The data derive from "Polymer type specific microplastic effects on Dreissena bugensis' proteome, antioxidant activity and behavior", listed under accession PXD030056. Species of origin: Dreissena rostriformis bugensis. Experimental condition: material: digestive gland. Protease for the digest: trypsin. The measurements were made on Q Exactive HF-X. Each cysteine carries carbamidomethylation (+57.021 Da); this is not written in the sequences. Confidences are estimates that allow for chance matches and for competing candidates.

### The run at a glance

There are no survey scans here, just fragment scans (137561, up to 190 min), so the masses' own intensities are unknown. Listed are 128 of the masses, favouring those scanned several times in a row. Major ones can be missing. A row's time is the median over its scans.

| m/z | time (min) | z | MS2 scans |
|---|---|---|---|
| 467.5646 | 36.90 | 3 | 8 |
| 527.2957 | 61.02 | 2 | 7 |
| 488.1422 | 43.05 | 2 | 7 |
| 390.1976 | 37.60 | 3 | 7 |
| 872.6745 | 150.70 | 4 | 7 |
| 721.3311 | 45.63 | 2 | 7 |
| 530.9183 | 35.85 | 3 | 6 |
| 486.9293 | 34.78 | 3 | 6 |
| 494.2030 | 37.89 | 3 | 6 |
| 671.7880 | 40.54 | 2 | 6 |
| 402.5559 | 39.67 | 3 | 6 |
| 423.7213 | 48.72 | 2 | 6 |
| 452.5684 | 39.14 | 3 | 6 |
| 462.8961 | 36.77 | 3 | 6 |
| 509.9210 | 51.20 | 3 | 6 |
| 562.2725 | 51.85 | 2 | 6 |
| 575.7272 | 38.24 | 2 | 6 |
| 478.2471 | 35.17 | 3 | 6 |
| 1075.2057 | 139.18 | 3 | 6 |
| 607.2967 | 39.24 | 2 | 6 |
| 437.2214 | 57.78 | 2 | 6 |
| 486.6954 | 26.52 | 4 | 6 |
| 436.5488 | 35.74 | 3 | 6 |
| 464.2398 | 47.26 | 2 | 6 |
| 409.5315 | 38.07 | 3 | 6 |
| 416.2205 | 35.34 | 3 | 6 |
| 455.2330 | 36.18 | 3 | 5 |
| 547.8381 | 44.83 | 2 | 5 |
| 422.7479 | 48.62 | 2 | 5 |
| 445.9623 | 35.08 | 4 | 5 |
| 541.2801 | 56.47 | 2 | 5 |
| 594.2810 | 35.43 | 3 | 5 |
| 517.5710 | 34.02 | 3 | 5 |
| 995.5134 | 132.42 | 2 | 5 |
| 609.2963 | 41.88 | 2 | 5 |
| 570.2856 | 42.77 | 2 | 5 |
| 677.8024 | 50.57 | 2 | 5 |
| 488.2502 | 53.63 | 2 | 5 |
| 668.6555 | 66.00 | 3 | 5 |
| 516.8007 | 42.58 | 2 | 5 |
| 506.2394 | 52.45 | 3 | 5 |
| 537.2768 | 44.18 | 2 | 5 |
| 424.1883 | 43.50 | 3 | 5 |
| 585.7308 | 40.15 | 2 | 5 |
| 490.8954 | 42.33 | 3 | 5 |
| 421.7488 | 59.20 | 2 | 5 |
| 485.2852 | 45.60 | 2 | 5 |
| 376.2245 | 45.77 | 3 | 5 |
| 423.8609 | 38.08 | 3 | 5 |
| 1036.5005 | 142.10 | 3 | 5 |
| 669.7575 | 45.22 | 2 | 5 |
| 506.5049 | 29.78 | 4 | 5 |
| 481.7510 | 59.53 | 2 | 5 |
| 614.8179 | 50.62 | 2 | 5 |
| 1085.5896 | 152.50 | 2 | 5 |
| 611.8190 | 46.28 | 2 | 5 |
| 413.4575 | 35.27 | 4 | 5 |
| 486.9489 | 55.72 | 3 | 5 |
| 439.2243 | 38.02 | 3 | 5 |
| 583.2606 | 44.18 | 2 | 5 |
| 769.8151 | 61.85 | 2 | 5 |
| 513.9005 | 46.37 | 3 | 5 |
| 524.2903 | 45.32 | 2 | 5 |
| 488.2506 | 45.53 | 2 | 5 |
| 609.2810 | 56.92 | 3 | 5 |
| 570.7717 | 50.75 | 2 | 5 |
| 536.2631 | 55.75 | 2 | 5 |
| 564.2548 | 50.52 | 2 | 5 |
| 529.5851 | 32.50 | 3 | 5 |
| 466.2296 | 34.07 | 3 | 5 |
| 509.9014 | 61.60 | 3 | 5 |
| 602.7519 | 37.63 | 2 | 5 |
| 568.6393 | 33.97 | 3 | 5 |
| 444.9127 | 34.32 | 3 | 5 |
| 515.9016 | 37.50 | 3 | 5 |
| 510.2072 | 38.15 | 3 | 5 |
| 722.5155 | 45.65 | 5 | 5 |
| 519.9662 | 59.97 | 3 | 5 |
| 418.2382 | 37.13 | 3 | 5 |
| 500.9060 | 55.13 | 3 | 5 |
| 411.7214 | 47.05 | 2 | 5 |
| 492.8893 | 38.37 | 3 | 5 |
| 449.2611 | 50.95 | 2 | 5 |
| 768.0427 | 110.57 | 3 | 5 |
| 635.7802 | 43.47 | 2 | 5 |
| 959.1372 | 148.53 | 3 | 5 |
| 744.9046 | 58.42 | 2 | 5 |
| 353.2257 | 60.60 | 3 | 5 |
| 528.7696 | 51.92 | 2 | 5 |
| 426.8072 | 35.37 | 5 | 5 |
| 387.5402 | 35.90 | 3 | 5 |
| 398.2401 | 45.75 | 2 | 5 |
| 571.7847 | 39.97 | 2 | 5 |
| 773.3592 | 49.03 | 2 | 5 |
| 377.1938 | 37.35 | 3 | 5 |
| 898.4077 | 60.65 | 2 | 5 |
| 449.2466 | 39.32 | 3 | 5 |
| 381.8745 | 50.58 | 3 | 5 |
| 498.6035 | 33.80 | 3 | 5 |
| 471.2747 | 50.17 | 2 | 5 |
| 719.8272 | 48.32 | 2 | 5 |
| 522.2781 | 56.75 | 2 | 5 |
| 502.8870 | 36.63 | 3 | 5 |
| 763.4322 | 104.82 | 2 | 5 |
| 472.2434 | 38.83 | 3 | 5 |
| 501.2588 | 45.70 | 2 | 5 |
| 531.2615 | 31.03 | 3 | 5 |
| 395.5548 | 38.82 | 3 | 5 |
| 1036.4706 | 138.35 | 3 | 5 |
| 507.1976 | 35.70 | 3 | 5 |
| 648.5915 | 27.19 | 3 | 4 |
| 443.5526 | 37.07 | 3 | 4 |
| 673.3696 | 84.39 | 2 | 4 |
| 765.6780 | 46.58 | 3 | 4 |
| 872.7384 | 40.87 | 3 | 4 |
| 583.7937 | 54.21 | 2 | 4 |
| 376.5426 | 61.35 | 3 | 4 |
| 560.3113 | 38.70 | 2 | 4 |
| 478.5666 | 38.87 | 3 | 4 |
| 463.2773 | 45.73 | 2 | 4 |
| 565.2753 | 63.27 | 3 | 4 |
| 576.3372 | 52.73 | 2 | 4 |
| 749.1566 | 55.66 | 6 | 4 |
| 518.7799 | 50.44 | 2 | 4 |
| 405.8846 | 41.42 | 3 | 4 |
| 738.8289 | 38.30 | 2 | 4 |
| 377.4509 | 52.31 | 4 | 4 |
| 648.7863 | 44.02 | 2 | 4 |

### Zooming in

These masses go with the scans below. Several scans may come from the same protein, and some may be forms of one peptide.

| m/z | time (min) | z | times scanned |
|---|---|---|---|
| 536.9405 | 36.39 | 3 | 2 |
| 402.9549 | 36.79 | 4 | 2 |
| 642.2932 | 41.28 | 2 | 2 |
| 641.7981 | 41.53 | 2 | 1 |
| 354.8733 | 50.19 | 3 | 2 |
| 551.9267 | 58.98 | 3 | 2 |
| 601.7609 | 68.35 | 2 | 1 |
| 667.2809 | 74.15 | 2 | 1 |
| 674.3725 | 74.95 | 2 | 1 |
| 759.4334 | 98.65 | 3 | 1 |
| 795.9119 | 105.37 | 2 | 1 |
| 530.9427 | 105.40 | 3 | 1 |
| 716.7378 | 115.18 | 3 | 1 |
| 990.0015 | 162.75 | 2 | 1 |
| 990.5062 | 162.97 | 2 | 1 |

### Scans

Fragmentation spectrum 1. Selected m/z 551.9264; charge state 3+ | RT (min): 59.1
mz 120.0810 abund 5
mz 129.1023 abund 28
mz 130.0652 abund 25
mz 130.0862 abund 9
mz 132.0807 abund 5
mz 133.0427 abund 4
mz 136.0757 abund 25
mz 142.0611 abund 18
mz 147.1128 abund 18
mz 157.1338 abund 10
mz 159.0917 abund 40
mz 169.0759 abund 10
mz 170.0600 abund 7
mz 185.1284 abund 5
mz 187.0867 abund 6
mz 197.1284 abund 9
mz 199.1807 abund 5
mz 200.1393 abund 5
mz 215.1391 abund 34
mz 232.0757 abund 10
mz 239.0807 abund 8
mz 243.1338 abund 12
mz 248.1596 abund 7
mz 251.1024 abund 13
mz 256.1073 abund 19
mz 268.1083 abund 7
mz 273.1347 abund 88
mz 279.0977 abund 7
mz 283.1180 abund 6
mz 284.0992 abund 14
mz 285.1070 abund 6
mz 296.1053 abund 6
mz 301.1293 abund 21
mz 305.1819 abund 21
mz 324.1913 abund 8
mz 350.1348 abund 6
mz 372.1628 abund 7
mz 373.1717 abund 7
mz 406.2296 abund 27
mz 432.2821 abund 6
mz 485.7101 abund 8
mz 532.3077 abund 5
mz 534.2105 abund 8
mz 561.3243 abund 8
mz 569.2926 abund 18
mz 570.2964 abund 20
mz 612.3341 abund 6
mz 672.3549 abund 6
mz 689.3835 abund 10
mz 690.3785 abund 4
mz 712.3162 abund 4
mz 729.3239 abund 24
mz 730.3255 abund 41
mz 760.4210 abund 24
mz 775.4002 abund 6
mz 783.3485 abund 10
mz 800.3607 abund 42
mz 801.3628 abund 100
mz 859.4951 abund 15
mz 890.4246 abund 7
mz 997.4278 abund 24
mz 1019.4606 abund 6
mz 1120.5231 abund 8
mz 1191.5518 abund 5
Ion assignments: 147.1128: y1 | 612.3341: y5 | 775.4002: y6 | 890.4246: y7 | 1019.4606: y8 | 1120.5231: y9 | 1191.5518: y10 | 185.1284: b2 | 129.1023: y1-H2O | 130.0862: y1-NH3 | 157.1338: a2 | 136.0757: immonium Y
Best candidate: IADYATEDYSSYKK (90%)
Protein: Proteasome inhibitor PI31 subunit (DPMN_183425, A0A9D4DHI7, Dreissena polymorpha)

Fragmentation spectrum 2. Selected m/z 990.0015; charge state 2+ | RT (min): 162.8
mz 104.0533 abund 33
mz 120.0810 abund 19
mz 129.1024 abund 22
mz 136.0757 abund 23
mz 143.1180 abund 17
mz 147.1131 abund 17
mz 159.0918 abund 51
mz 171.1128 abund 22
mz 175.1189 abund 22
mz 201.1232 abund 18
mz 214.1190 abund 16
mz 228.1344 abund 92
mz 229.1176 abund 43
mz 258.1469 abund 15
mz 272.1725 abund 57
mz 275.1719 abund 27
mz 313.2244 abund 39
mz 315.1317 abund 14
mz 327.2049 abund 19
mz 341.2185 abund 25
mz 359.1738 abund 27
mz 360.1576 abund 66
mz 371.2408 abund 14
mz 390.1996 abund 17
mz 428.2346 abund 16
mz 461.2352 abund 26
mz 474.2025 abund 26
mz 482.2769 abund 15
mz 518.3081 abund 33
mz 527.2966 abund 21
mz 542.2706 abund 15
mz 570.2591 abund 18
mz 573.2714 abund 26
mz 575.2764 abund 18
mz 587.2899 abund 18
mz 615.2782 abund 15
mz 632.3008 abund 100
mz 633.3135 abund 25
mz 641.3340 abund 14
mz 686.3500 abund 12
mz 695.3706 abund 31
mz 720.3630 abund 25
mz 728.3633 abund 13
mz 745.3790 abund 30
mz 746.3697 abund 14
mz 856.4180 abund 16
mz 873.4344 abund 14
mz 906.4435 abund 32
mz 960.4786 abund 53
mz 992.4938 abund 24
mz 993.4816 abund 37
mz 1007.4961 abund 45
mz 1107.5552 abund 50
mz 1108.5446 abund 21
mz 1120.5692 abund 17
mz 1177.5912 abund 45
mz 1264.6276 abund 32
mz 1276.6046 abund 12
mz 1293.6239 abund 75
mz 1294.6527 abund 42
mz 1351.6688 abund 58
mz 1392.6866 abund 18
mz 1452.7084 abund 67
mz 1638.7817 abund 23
Ion assignments: 175.1189: y1 | 272.1725: y2 | 371.2408: y3 | 518.3081: y4 | 720.3630: y6 | 906.4435: y7 | 1007.4961: y8 | 1120.5692: y9 | 1177.5912: y10 | 1264.6276: y11 | 1351.6688: y12 | 1452.7084: y13 | 1638.7817: y14 | 171.1128: b2 | 228.1344: b3 | 341.2185: b4 | 527.2966: b5 | 143.1180: a2 | 313.2244: a4 | 258.1469: int SGL | 120.0810: immonium F | 159.0918: immonium W
Best candidate: VAGLWTSSGLTWSDFVPR (99%)
Protein: Uncharacterized protein (DPMN_123942, A0A9D4JS11, Dreissena polymorpha)

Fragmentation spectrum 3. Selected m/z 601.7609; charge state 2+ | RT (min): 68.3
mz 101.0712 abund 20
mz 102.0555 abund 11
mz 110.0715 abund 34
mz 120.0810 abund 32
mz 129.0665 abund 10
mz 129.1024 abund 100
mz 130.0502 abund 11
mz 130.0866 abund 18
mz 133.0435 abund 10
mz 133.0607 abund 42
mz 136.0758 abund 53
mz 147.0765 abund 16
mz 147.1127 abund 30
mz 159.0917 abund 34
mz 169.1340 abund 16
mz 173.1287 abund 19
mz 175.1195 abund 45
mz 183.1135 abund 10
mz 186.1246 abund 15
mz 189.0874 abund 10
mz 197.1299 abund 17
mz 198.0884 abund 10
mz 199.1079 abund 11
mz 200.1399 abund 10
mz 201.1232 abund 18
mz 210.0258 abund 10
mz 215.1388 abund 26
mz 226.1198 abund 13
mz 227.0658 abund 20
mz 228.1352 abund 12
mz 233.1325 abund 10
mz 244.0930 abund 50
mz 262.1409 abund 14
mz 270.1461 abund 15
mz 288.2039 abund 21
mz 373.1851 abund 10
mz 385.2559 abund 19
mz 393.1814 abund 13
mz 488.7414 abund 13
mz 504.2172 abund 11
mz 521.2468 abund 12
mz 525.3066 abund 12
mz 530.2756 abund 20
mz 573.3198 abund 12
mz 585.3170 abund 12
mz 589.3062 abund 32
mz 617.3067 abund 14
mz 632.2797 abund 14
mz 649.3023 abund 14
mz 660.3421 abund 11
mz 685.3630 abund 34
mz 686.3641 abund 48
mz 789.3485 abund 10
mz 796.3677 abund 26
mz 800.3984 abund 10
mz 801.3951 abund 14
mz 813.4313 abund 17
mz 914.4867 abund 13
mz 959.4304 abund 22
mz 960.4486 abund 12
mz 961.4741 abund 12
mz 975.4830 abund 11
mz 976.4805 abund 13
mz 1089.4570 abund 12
Ion assignments: 147.1127: y1 | 262.1409: y2 | 393.1814: y3 | 521.2468: y4 | 649.3023: y5 | 796.3677: y6 | 959.4304: y7 | 244.0930: b2 | 129.1024: y1-H2O | 130.0866: y1-NH3 | 504.2172: y4-NH3 | 632.2797: y5-NH3 | 227.0658: b2-NH3 | 101.0712: immonium Q | 120.0810: immonium F | 136.0758: immonium Y
Best candidate: DQYFQQMDK (99%)
Protein: Uncharacterized protein (DPMN_123942, A0A9D4JS11, Dreissena polymorpha)

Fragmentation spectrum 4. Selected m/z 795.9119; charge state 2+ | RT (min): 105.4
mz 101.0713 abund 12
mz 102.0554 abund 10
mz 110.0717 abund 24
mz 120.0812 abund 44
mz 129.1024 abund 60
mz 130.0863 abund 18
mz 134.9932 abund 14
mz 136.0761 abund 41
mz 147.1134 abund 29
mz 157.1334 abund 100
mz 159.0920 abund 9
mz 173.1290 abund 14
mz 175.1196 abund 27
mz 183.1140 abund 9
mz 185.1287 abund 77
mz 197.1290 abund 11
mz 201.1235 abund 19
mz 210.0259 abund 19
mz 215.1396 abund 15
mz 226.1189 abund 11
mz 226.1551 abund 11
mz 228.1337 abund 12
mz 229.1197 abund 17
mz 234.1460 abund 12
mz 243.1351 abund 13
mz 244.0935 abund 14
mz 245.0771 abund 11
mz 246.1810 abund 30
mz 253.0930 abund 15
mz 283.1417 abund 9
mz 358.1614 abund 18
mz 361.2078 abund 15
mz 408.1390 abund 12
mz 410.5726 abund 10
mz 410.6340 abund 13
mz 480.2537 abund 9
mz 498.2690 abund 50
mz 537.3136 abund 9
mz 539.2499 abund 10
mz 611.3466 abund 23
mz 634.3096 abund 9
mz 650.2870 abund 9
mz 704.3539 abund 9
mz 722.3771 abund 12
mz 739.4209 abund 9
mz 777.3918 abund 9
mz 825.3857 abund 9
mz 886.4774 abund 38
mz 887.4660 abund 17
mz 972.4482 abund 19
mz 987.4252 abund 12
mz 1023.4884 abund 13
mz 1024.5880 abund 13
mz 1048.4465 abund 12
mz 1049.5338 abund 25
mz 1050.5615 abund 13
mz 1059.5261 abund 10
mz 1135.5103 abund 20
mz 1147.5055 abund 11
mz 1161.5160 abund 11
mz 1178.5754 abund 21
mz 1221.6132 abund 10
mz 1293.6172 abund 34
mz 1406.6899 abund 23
Ion assignments: 147.1134: y1 | 246.1810: y2 | 361.2078: y3 | 498.2690: y4 | 611.3466: y5 | 739.4209: y6 | 886.4774: y7 | 1049.5338: y8 | 1178.5754: y9 | 1293.6172: y10 | 1406.6899: y11 | 185.1287: b2 | 129.1024: y1-H2O | 130.0863: y1-NH3 | 480.2537: y4-H2O | 722.3771: y6-NH3 | 157.1334: a2 | 201.1235: int LD-CO | 229.1197: int LD | 245.0771: int DE | 253.0930: int HD | 358.1614: int LDE | 408.1390: int DEY | 101.0713: immonium Q | 102.0554: immonium E | 110.0717: immonium H | 120.0812: immonium F | 136.0761: immonium Y
Best candidate: AILDEYFQIHDVK (99%)
Protein: Uncharacterized protein (DPMN_123942, A0A9D4JS11, Dreissena polymorpha)

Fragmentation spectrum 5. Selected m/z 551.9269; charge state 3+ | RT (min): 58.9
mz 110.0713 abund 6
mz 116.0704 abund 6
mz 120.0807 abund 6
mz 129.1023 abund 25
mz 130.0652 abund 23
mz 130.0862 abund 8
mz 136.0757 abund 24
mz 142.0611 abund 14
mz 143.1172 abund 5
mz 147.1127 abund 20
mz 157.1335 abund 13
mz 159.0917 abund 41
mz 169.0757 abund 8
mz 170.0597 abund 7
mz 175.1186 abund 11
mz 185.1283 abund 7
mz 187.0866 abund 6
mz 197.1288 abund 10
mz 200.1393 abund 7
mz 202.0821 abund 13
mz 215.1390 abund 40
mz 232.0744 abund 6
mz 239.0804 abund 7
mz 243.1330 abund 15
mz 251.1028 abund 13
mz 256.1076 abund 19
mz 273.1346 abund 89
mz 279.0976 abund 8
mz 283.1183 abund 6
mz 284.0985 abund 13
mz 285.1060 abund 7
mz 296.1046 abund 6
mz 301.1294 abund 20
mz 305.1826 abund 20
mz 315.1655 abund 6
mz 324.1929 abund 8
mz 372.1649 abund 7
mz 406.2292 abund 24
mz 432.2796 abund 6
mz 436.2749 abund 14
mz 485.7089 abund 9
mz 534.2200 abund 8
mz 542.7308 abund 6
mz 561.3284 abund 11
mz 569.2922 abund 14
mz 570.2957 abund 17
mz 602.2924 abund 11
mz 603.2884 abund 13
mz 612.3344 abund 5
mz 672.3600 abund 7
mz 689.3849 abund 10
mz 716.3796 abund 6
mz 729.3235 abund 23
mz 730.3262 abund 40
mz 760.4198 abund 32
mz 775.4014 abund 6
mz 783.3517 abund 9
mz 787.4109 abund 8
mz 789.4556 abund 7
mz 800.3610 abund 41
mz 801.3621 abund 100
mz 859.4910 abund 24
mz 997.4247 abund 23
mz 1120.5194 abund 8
The same precursor as scan 1 and at about the same time. The peaks in common include that scan's b2, y1, y5, y6 and y9.
Ion assignments: 147.1127: y1 | 612.3344: y5 | 775.4014: y6 | 1120.5194: y9 | 185.1283: b2 | 129.1023: y1-H2O | 130.0862: y1-NH3 | 157.1335: a2 | 136.0757: immonium Y
Best candidate: IADYATEDYSSYKK (90%)
Protein: Proteasome inhibitor PI31 subunit (DPMN_183425, A0A9D4DHI7, Dreissena polymorpha)

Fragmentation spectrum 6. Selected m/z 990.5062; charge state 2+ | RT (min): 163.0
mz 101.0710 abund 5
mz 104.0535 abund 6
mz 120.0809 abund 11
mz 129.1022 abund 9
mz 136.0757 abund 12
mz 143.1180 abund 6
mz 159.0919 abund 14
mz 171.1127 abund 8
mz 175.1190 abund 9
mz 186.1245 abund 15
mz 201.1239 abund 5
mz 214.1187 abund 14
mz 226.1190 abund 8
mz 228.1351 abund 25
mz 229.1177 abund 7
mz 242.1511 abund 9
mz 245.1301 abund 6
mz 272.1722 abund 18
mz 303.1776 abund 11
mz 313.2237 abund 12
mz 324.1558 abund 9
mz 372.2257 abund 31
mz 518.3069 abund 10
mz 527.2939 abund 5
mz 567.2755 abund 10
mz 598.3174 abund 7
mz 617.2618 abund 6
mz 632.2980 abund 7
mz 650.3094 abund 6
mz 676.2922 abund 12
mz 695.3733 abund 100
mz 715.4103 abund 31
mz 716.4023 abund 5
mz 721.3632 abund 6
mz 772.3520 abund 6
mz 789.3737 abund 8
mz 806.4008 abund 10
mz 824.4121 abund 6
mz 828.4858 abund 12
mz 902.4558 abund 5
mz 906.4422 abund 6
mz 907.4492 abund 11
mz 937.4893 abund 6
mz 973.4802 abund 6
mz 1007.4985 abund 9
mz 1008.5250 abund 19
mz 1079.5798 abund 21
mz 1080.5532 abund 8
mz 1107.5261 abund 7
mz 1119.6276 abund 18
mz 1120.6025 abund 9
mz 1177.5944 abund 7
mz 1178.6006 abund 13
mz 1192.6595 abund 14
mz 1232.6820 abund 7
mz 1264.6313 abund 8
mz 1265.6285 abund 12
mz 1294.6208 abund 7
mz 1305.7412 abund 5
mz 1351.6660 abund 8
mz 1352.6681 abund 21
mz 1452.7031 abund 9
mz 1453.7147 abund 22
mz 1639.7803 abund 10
Ion assignments: 175.1190: y1 | 272.1722: y2 | 518.3069: y4 | 906.4422: y7 | 1007.4985: y8 | 1177.5944: y10 | 1264.6313: y11 | 1351.6660: y12 | 1452.7031: y13 | 171.1127: b2 | 228.1351: b3 | 527.2939: b5 | 143.1180: a2 | 120.0809: immonium F | 159.0919: immonium W | 907.4492: y7 isotope | 1178.6006: y10 isotope | 1265.6285: y11 isotope | 1352.6681: y12 isotope | 1453.7147: y13 isotope
Best candidate: VAGLWTSSGLTWSDFVPR isolated at M+1 (99%)
Protein: Uncharacterized protein (DPMN_123942, A0A9D4JS11, Dreissena polymorpha)

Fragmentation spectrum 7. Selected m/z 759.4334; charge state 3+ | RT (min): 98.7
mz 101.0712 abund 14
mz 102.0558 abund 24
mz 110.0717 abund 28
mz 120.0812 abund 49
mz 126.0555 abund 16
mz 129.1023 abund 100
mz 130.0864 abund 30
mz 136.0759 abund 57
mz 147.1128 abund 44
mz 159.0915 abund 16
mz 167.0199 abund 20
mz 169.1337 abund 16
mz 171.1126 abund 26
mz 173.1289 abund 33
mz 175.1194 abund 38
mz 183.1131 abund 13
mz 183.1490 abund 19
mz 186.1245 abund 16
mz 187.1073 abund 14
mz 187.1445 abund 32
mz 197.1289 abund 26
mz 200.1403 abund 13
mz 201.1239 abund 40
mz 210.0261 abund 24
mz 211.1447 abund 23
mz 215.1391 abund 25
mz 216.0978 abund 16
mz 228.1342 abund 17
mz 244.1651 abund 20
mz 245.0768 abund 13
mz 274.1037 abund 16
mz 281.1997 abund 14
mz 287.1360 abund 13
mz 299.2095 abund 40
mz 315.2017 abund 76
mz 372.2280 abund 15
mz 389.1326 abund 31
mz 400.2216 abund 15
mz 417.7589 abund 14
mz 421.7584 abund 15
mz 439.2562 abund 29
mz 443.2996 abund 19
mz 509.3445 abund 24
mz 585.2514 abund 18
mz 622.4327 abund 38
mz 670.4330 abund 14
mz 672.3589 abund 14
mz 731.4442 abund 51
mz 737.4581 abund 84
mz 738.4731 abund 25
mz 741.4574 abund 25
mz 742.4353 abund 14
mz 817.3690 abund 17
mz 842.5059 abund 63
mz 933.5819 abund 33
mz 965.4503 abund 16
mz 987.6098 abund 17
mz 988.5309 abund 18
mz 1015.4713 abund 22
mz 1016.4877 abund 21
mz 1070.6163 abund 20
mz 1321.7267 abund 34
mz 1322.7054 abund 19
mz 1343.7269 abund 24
Ion assignments: 147.1128: y1 | 315.2017: y3 | 443.2996: y4 | 670.4330: y6 | 741.4574: y7 | 842.5059: y8 | 421.7584: y8++ | 1070.6163: y10 | 1343.7269: y13 | 672.3589: y13++ | 186.1245: b2 | 299.2095: b3 | 509.3445: b5 | 622.4327: b6 | 737.4581: b7 | 417.7589: b8++ | 933.5819: b9 | 129.1023: y1-H2O | 130.0864: y1-NH3 | 200.1403: y2-H2O | 201.1239: y2-NH3 | 281.1997: b3-H2O | 274.1037: int SGE | 287.1360: int TAN | 389.1326: int SGED | 400.2216: int ITAN | 439.2562: int PIID | 585.2514: int PVSGED | 102.0558: immonium E
Best candidate: KGIPIIDPVSGEDITANLKPAK (99%)
Protein: Uncharacterized protein (DPMN_123942, A0A9D4JS11, Dreissena polymorpha)

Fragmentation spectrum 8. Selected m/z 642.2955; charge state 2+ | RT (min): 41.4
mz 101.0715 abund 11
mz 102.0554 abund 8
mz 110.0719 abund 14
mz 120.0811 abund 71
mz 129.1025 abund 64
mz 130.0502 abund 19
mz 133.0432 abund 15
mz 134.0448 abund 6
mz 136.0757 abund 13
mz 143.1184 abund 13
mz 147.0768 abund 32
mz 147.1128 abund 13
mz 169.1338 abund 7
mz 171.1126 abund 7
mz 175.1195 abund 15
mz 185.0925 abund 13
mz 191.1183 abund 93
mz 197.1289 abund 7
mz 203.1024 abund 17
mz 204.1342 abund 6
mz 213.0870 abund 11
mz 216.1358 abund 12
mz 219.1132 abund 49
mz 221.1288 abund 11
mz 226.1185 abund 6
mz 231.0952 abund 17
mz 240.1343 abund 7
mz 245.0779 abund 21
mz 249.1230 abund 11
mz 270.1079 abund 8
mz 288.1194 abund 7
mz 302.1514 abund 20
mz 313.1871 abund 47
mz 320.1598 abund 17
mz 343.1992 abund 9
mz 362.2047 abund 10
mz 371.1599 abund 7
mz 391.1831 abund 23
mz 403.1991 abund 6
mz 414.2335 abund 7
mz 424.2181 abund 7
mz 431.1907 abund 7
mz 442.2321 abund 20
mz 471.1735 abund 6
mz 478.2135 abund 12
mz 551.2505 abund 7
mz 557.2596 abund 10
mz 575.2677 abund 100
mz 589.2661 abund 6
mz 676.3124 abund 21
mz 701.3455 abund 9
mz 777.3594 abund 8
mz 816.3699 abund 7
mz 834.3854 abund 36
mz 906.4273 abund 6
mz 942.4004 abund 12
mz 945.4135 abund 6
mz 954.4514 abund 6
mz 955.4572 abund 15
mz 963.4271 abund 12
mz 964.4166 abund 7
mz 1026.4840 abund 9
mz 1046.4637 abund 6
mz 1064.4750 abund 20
Ion assignments: 134.0448: y1 | 391.1831: y3 | 478.2135: y4 | 575.2677: y5 | 676.3124: y6 | 777.3594: y7 | 834.3854: y8 | 963.4271: y9 | 1064.4750: y10 | 219.1132: b2 | 320.1598: b3 | 245.0779: y2-H2O | 557.2596: y5-H2O | 816.3699: y8-H2O | 945.4135: y9-H2O | 1046.4637: y10-H2O | 302.1514: b3-H2O | 431.1907: b4-H2O | 589.2661: b6-H2O | 191.1183: a2 | 185.0925: int PS | 203.1024: int TT | 216.1358: int SK | 221.1288: int FT-CO | 249.1230: int FT | 270.1079: int TEG-H2O | 288.1194: int TEG | 313.1871: int PSK | 414.2335: int TPSK | 442.2321: int PSKE | 102.0554: immonium E | 120.0811: immonium F
Best candidate: AFTEGTTPSKED isolated at M+1 (99%)
Protein: Vacuolar ATPase assembly integral membrane protein VMA21 homolog (DPMN_116729, A0A9D4KNL5, Dreissena polymorpha)

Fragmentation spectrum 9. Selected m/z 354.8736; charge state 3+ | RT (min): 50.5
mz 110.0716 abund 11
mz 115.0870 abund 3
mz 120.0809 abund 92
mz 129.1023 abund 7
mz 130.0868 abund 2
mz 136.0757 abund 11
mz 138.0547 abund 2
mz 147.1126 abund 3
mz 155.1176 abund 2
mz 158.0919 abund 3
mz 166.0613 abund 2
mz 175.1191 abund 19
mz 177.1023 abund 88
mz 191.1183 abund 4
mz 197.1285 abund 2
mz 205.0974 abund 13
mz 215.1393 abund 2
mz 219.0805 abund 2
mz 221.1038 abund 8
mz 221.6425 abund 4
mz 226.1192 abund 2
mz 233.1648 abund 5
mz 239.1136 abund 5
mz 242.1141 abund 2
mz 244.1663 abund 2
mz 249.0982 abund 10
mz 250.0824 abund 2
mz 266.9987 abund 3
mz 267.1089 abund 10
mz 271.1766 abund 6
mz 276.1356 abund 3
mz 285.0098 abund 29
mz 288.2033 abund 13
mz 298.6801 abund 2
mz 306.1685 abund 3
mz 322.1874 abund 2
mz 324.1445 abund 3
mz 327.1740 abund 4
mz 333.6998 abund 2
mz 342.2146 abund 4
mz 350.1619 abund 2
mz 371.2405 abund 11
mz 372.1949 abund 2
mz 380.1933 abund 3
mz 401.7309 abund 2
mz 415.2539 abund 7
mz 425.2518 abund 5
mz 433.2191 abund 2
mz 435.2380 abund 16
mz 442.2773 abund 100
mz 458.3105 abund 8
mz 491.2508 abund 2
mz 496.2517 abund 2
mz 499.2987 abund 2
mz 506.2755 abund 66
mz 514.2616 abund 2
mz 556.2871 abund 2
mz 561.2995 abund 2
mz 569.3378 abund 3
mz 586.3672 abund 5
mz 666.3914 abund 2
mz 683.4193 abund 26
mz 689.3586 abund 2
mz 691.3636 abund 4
Ion assignments: 175.1191: y1 | 288.2033: y2 | 458.3105: y4 | 586.3672: y5 | 683.4193: y6 | 342.2146: y6++ | 380.1933: b3 | 158.0919: y1-NH3 | 271.1766: y2-NH3 | 569.3378: y5-NH3 | 666.3914: y6-NH3 | 333.6998: y6-NH3++ | 215.1393: a2 | 110.0716: immonium H
Best candidate: LEHPQGLLR (99%)
Protein: Uncharacterized protein (DPMN_123942, A0A9D4JS11, Dreissena polymorpha)

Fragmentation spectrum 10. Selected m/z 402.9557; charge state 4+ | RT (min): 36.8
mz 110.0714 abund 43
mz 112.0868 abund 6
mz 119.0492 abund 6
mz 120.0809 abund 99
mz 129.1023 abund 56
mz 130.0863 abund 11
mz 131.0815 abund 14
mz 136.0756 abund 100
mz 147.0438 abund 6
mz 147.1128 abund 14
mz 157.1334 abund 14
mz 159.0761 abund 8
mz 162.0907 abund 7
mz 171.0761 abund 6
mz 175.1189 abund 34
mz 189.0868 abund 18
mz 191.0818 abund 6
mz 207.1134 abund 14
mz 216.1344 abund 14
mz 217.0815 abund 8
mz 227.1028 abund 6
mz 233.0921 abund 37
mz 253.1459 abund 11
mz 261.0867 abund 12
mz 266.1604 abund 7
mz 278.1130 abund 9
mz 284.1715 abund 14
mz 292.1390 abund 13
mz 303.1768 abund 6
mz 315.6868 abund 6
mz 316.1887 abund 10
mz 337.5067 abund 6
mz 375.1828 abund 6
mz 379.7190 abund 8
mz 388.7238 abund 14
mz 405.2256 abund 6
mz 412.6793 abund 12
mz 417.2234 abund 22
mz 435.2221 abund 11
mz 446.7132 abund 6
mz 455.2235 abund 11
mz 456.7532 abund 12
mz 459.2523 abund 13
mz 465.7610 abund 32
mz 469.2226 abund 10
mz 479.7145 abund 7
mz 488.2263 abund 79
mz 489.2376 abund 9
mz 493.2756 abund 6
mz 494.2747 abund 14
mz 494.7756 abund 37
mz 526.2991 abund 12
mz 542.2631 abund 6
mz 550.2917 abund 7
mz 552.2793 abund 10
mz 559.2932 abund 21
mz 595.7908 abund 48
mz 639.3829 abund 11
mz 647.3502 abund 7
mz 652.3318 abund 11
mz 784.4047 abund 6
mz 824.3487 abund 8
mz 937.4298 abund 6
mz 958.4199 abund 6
Ion assignments: 175.1189: y1 | 253.1459: y4++ | 375.1828: y6++ | 488.2263: y8++ | 552.2793: y9++ | 595.7908: y10++ | 652.3318: y11++ | 435.2221: y11+++ | 958.4199: y8-NH3 | 479.7145: y8-NH3++ | 207.1134: a2 | 112.0868: immonium R-NH3 | 120.0809: immonium F
Best candidate: FSALSKPEEDSSRR (99%)
Protein: Uncharacterized protein (DPMN_123942, A0A9D4JS11, Dreissena polymorpha)

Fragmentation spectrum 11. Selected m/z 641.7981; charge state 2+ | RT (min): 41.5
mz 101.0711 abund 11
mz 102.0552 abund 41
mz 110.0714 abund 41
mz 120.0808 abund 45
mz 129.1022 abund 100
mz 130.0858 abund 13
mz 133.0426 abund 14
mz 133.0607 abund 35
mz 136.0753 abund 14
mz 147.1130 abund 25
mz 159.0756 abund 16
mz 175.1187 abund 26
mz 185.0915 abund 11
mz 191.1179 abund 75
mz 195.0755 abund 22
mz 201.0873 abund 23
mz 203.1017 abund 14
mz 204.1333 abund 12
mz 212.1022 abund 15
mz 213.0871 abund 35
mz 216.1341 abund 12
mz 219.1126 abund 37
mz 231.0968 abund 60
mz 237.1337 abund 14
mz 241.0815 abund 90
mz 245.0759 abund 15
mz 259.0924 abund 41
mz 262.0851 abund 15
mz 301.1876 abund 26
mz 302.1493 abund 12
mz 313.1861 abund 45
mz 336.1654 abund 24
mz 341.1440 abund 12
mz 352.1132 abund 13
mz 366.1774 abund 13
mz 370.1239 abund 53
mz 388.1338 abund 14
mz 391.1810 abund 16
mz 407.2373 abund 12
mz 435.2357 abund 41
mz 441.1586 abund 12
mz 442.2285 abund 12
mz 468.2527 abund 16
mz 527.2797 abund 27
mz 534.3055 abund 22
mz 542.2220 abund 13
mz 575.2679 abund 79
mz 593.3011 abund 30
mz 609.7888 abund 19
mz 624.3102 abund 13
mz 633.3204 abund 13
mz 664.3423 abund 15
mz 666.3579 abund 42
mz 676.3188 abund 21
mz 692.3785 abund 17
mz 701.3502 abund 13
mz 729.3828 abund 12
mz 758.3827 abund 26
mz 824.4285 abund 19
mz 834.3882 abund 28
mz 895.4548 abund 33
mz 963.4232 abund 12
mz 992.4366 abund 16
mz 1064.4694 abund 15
Ion assignments: 391.1810: y3 | 575.2679: y5 | 676.3188: y6 | 834.3882: y8 | 963.4232: y9 | 1064.4694: y10 | 219.1126: b2 | 245.0759: y2-H2O | 302.1493: b3-H2O | 191.1179: a2 | 313.1861: int PSK | 442.2285: int PSKE | 102.0552: immonium E | 120.0808: immonium F
Best candidate: AFTEGTTPSKED (90%)
Protein: Vacuolar ATPase assembly integral membrane protein VMA21 homolog (DPMN_116729, A0A9D4KNL5, Dreissena polymorpha)

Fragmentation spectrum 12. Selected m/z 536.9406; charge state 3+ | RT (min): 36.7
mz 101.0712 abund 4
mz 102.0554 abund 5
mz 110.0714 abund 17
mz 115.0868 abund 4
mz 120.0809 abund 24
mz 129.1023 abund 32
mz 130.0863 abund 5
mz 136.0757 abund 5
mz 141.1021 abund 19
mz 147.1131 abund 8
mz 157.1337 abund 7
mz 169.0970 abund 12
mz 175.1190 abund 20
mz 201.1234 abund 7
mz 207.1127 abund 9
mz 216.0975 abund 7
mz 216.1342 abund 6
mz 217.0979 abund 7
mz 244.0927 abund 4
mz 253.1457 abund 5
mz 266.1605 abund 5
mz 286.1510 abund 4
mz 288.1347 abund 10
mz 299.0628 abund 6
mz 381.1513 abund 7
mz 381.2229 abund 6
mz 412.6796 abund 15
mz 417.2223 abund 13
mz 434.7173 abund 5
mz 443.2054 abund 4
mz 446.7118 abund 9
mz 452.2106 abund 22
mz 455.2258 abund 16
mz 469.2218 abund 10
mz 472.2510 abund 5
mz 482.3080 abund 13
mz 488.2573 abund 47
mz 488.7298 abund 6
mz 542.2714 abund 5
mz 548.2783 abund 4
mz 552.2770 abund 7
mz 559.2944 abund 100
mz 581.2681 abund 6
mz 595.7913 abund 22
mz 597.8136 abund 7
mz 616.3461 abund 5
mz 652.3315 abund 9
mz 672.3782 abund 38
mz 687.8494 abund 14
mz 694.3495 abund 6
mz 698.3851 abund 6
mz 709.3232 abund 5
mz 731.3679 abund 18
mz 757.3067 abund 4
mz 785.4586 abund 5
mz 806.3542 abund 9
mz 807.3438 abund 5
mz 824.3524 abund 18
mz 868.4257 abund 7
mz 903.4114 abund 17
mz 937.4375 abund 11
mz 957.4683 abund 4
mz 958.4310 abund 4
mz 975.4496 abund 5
The same neutral mass as scan 10, at another charge and at about the same time. The peaks in common include that scan's y1, y4++, y9++, y10++ and y11++.
Ion assignments: 175.1190: y1 | 253.1457: y4++ | 975.4496: y8 | 552.2770: y9++ | 595.7913: y10++ | 652.3315: y11++ | 687.8494: y12++ | 731.3679: y13++ | 958.4310: y8-NH3 | 217.0979: b2-H2O | 288.1347: b3-H2O | 616.3461: b6-H2O | 207.1127: a2 | 102.0554: immonium E | 120.0809: immonium F
Best candidate: FSALSKPEEDSSRR (90%)
Protein: Uncharacterized protein (DPMN_123942, A0A9D4JS11, Dreissena polymorpha)

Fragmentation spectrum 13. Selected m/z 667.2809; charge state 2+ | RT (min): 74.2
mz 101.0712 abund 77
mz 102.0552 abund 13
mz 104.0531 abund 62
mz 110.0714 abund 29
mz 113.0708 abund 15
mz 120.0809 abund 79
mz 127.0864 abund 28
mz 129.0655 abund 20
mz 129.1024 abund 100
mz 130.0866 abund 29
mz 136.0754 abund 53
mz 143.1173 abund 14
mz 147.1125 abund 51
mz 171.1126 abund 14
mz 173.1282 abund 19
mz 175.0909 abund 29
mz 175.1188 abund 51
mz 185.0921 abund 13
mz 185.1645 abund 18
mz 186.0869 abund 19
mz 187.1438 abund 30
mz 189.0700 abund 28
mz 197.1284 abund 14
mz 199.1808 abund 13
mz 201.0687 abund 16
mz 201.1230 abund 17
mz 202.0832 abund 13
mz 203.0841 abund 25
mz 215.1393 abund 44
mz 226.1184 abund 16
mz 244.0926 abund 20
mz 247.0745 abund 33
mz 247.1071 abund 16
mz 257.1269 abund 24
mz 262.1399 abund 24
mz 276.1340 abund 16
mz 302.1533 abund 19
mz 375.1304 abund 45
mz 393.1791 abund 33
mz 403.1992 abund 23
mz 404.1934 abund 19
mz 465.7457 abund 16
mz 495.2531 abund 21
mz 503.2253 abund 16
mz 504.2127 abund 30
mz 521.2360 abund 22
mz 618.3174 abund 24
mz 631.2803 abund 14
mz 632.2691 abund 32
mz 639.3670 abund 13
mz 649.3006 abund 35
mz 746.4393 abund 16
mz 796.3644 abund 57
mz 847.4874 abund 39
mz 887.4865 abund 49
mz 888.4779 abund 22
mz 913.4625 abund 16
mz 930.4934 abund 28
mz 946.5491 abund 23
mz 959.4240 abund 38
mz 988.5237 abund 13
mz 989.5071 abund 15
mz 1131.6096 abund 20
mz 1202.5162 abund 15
Against scan 3, the neutral mass is about 131.04 Da heavier. The peaks in common include that scan's y1, y2, y3, y4, y5, y6 and y7. Shifted by that mass: that scan's b2 to 375.1304 (b3 here).
Ion assignments: 147.1125: y1 | 262.1399: y2 | 393.1791: y3 | 521.2360: y4 | 649.3006: y5 | 796.3644: y6 | 959.4240: y7 | 1202.5162: y9 | 247.0745: b2 | 375.1304: b3 | 129.1024: y1-H2O | 130.0866: y1-NH3 | 503.2253: y4-H2O | 504.2127: y4-NH3 | 631.2803: y5-H2O | 632.2691: y5-NH3 | 404.1934: int FQQ | 101.0712: immonium Q | 104.0531: immonium M | 120.0809: immonium F | 136.0754: immonium Y
Best candidate: MDQYFQQMDK (99%)
Protein: Uncharacterized protein (DPMN_123942, A0A9D4JS11, Dreissena polymorpha)

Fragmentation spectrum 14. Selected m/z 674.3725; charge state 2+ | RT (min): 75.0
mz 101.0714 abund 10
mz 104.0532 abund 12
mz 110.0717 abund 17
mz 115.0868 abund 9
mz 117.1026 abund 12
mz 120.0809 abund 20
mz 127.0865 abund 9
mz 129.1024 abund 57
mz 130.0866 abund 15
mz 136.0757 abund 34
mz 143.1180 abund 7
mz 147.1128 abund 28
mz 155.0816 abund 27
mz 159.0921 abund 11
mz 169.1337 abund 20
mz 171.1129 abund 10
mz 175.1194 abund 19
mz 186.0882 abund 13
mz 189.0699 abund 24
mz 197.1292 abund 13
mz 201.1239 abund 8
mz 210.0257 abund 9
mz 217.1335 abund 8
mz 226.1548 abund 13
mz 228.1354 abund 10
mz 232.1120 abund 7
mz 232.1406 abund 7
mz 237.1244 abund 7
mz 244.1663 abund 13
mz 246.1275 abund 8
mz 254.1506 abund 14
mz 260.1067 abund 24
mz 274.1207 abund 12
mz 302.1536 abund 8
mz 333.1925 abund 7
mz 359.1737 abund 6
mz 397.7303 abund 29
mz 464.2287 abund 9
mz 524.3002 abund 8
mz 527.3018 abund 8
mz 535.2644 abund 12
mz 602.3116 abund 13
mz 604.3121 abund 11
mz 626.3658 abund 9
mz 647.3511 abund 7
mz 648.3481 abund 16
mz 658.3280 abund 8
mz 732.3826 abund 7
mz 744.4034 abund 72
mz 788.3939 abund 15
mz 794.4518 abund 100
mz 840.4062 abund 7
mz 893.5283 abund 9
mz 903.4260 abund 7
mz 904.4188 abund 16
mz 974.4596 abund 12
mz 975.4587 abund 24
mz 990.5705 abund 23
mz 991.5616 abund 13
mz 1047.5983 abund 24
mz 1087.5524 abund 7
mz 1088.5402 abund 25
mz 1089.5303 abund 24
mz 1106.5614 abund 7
Ion assignments: no assignments
Best candidate: unassigned

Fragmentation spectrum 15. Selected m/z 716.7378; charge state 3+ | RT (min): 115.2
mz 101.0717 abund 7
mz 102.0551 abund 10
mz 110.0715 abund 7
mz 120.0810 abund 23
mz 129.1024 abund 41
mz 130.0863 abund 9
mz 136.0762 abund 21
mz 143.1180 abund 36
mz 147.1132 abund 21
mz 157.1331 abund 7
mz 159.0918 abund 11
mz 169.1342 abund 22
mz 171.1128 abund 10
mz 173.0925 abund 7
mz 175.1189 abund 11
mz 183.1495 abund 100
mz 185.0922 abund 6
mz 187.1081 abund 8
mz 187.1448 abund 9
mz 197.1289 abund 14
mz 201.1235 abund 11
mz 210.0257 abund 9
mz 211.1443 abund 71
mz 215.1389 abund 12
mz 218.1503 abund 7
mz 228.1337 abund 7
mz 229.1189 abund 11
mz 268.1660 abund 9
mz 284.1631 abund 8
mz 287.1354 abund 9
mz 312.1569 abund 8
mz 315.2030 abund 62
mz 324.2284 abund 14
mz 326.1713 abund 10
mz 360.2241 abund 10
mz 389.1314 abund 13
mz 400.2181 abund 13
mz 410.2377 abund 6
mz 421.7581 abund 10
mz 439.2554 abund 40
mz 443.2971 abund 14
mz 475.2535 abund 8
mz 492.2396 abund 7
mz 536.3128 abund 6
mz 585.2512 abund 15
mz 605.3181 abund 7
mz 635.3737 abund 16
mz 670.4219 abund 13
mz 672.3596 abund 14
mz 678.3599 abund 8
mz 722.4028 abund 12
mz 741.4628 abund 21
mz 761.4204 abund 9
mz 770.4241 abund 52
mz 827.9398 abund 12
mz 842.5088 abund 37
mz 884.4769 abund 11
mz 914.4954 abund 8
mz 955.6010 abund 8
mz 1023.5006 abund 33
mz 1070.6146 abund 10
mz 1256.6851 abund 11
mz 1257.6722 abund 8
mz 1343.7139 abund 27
Compared with scan 7, the neutral mass is about 128.09 Da lighter. Recurring here: that scan's y4, y6, y7, y8, y8++, y10, y13 and y13++.
Ion assignments: 147.1132: y1 | 218.1503: y2 | 315.2030: y3 | 443.2971: y4 | 670.4219: y6 | 741.4628: y7 | 842.5088: y8 | 421.7581: y8++ | 955.6010: y9 | 1070.6146: y10 | 1256.6851: y12 | 1343.7139: y13 | 672.3596: y13++ | 770.4241: y15++ | 827.9398: y16++ | 884.4769: y17++ | 171.1128: b2 | 268.1660: b3 | 129.1024: y1-H2O | 130.0863: y1-NH3 | 201.1235: y2-NH3 | 761.4204: y15-H2O++ | 143.1180: a2 | 284.1631: int PVS | 287.1354: int TAN | 312.1569: int DPV | 324.2284: int IPI | 326.1713: int IDP | 389.1314: int SGED | 400.2181: int ITAN | 439.2554: int PIID | 585.2512: int PVSGED | 635.3737: int PIIDPV | 102.0551: immonium E
Best candidate: GIPIIDPVSGEDITANLKPAK (99%)
Protein: Uncharacterized protein (DPMN_123942, A0A9D4JS11, Dreissena polymorpha)

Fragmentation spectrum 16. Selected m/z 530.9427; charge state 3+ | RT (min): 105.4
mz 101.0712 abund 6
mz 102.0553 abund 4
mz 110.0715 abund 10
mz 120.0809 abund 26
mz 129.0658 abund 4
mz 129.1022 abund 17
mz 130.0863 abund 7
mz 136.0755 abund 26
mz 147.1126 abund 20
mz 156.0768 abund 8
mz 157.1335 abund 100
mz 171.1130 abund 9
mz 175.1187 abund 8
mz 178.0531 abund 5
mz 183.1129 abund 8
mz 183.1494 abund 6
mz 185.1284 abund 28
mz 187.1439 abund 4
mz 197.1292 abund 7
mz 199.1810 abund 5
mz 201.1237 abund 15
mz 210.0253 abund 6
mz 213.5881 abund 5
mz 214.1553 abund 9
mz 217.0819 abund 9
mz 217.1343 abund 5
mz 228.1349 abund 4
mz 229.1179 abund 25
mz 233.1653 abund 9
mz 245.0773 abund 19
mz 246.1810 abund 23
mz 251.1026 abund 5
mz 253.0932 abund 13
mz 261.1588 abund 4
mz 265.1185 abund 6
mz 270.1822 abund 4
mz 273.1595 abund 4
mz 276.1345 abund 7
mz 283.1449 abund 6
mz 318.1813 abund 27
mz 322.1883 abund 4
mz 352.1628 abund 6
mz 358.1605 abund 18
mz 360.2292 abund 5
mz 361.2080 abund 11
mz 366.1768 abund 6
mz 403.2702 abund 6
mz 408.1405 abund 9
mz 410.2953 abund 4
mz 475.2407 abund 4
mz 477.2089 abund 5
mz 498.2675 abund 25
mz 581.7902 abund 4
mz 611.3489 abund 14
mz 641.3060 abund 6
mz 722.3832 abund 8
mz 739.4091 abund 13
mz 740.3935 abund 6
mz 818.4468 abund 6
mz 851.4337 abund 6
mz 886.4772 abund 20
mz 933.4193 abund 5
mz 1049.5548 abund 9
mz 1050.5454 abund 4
The same neutral mass as scan 4, at another charge and at about the same time. The peaks in common include that scan's b2, y1, y2, y3, y4, y5, y6 and y7.
Ion assignments: 147.1126: y1 | 246.1810: y2 | 361.2080: y3 | 498.2675: y4 | 611.3489: y5 | 739.4091: y6 | 886.4772: y7 | 185.1284: b2 | 129.1022: y1-H2O | 130.0863: y1-NH3 | 722.3832: y6-NH3 | 157.1335: a2 | 201.1237: int LD-CO | 217.0819: int DE-CO | 229.1179: int LD | 245.0773: int DE | 253.0932: int HD | 276.1345: int FQ | 352.1628: int HDV | 358.1605: int LDE | 366.1768: int IHD | 408.1405: int DEY | 101.0712: immonium Q | 102.0553: immonium E | 110.0715: immonium H | 120.0809: immonium F | 136.0755: immonium Y
Best candidate: AILDEYFQIHDVK (99%)
Protein: Uncharacterized protein (DPMN_123942, A0A9D4JS11, Dreissena polymorpha)

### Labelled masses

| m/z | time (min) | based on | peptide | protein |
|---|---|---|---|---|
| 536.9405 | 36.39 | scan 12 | FSALSKPEEDSSRR | Uncharacterized protein (A0A9D4JS11) |
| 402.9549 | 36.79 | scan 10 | FSALSKPEEDSSRR | Uncharacterized protein (A0A9D4JS11) |
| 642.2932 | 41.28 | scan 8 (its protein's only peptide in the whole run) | AFTEGTTPSKED isolated at M+1 | Vacuolar ATPase assembly integral membrane protein VMA21 homolog (A0A9D4KNL5) (rests on one peptide) |
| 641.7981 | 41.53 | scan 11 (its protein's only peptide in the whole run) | AFTEGTTPSKED | Vacuolar ATPase assembly integral membrane protein VMA21 homolog (A0A9D4KNL5) (rests on one peptide) |
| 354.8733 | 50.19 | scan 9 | LEHPQGLLR | Uncharacterized protein (A0A9D4JS11) |
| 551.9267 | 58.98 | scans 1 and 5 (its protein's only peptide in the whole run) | IADYATEDYSSYKK | Proteasome inhibitor PI31 subunit (A0A9D4DHI7) (rests on one peptide) |
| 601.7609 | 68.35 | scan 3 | DQYFQQMDK | Uncharacterized protein (A0A9D4JS11) |
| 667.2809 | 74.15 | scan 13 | MDQYFQQMDK | Uncharacterized protein (A0A9D4JS11) |
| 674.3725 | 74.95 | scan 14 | not assigned | - |
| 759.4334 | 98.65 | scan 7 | KGIPIIDPVSGEDITANLKPAK | Uncharacterized protein (A0A9D4JS11) |
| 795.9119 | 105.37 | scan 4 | AILDEYFQIHDVK | Uncharacterized protein (A0A9D4JS11) |
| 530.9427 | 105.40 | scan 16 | AILDEYFQIHDVK | Uncharacterized protein (A0A9D4JS11) |
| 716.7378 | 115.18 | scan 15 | GIPIIDPVSGEDITANLKPAK | Uncharacterized protein (A0A9D4JS11) |
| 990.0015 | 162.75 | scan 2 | VAGLWTSSGLTWSDFVPR | Uncharacterized protein (A0A9D4JS11) |
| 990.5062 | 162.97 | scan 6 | VAGLWTSSGLTWSDFVPR isolated at M+1 | Uncharacterized protein (A0A9D4JS11) |

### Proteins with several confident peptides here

- Scans 2, 3, 4, 6, 7, 9, 10, 12, 13, 15 and 16: 8 peptides of Uncharacterized protein (DPMN_123942, A0A9D4JS11, Dreissena polymorpha). These scans cover residues 197-218, 937-946, 1111-1124, 1223-1235, 1365-1382 and 1511-1519 of its 1570 residues.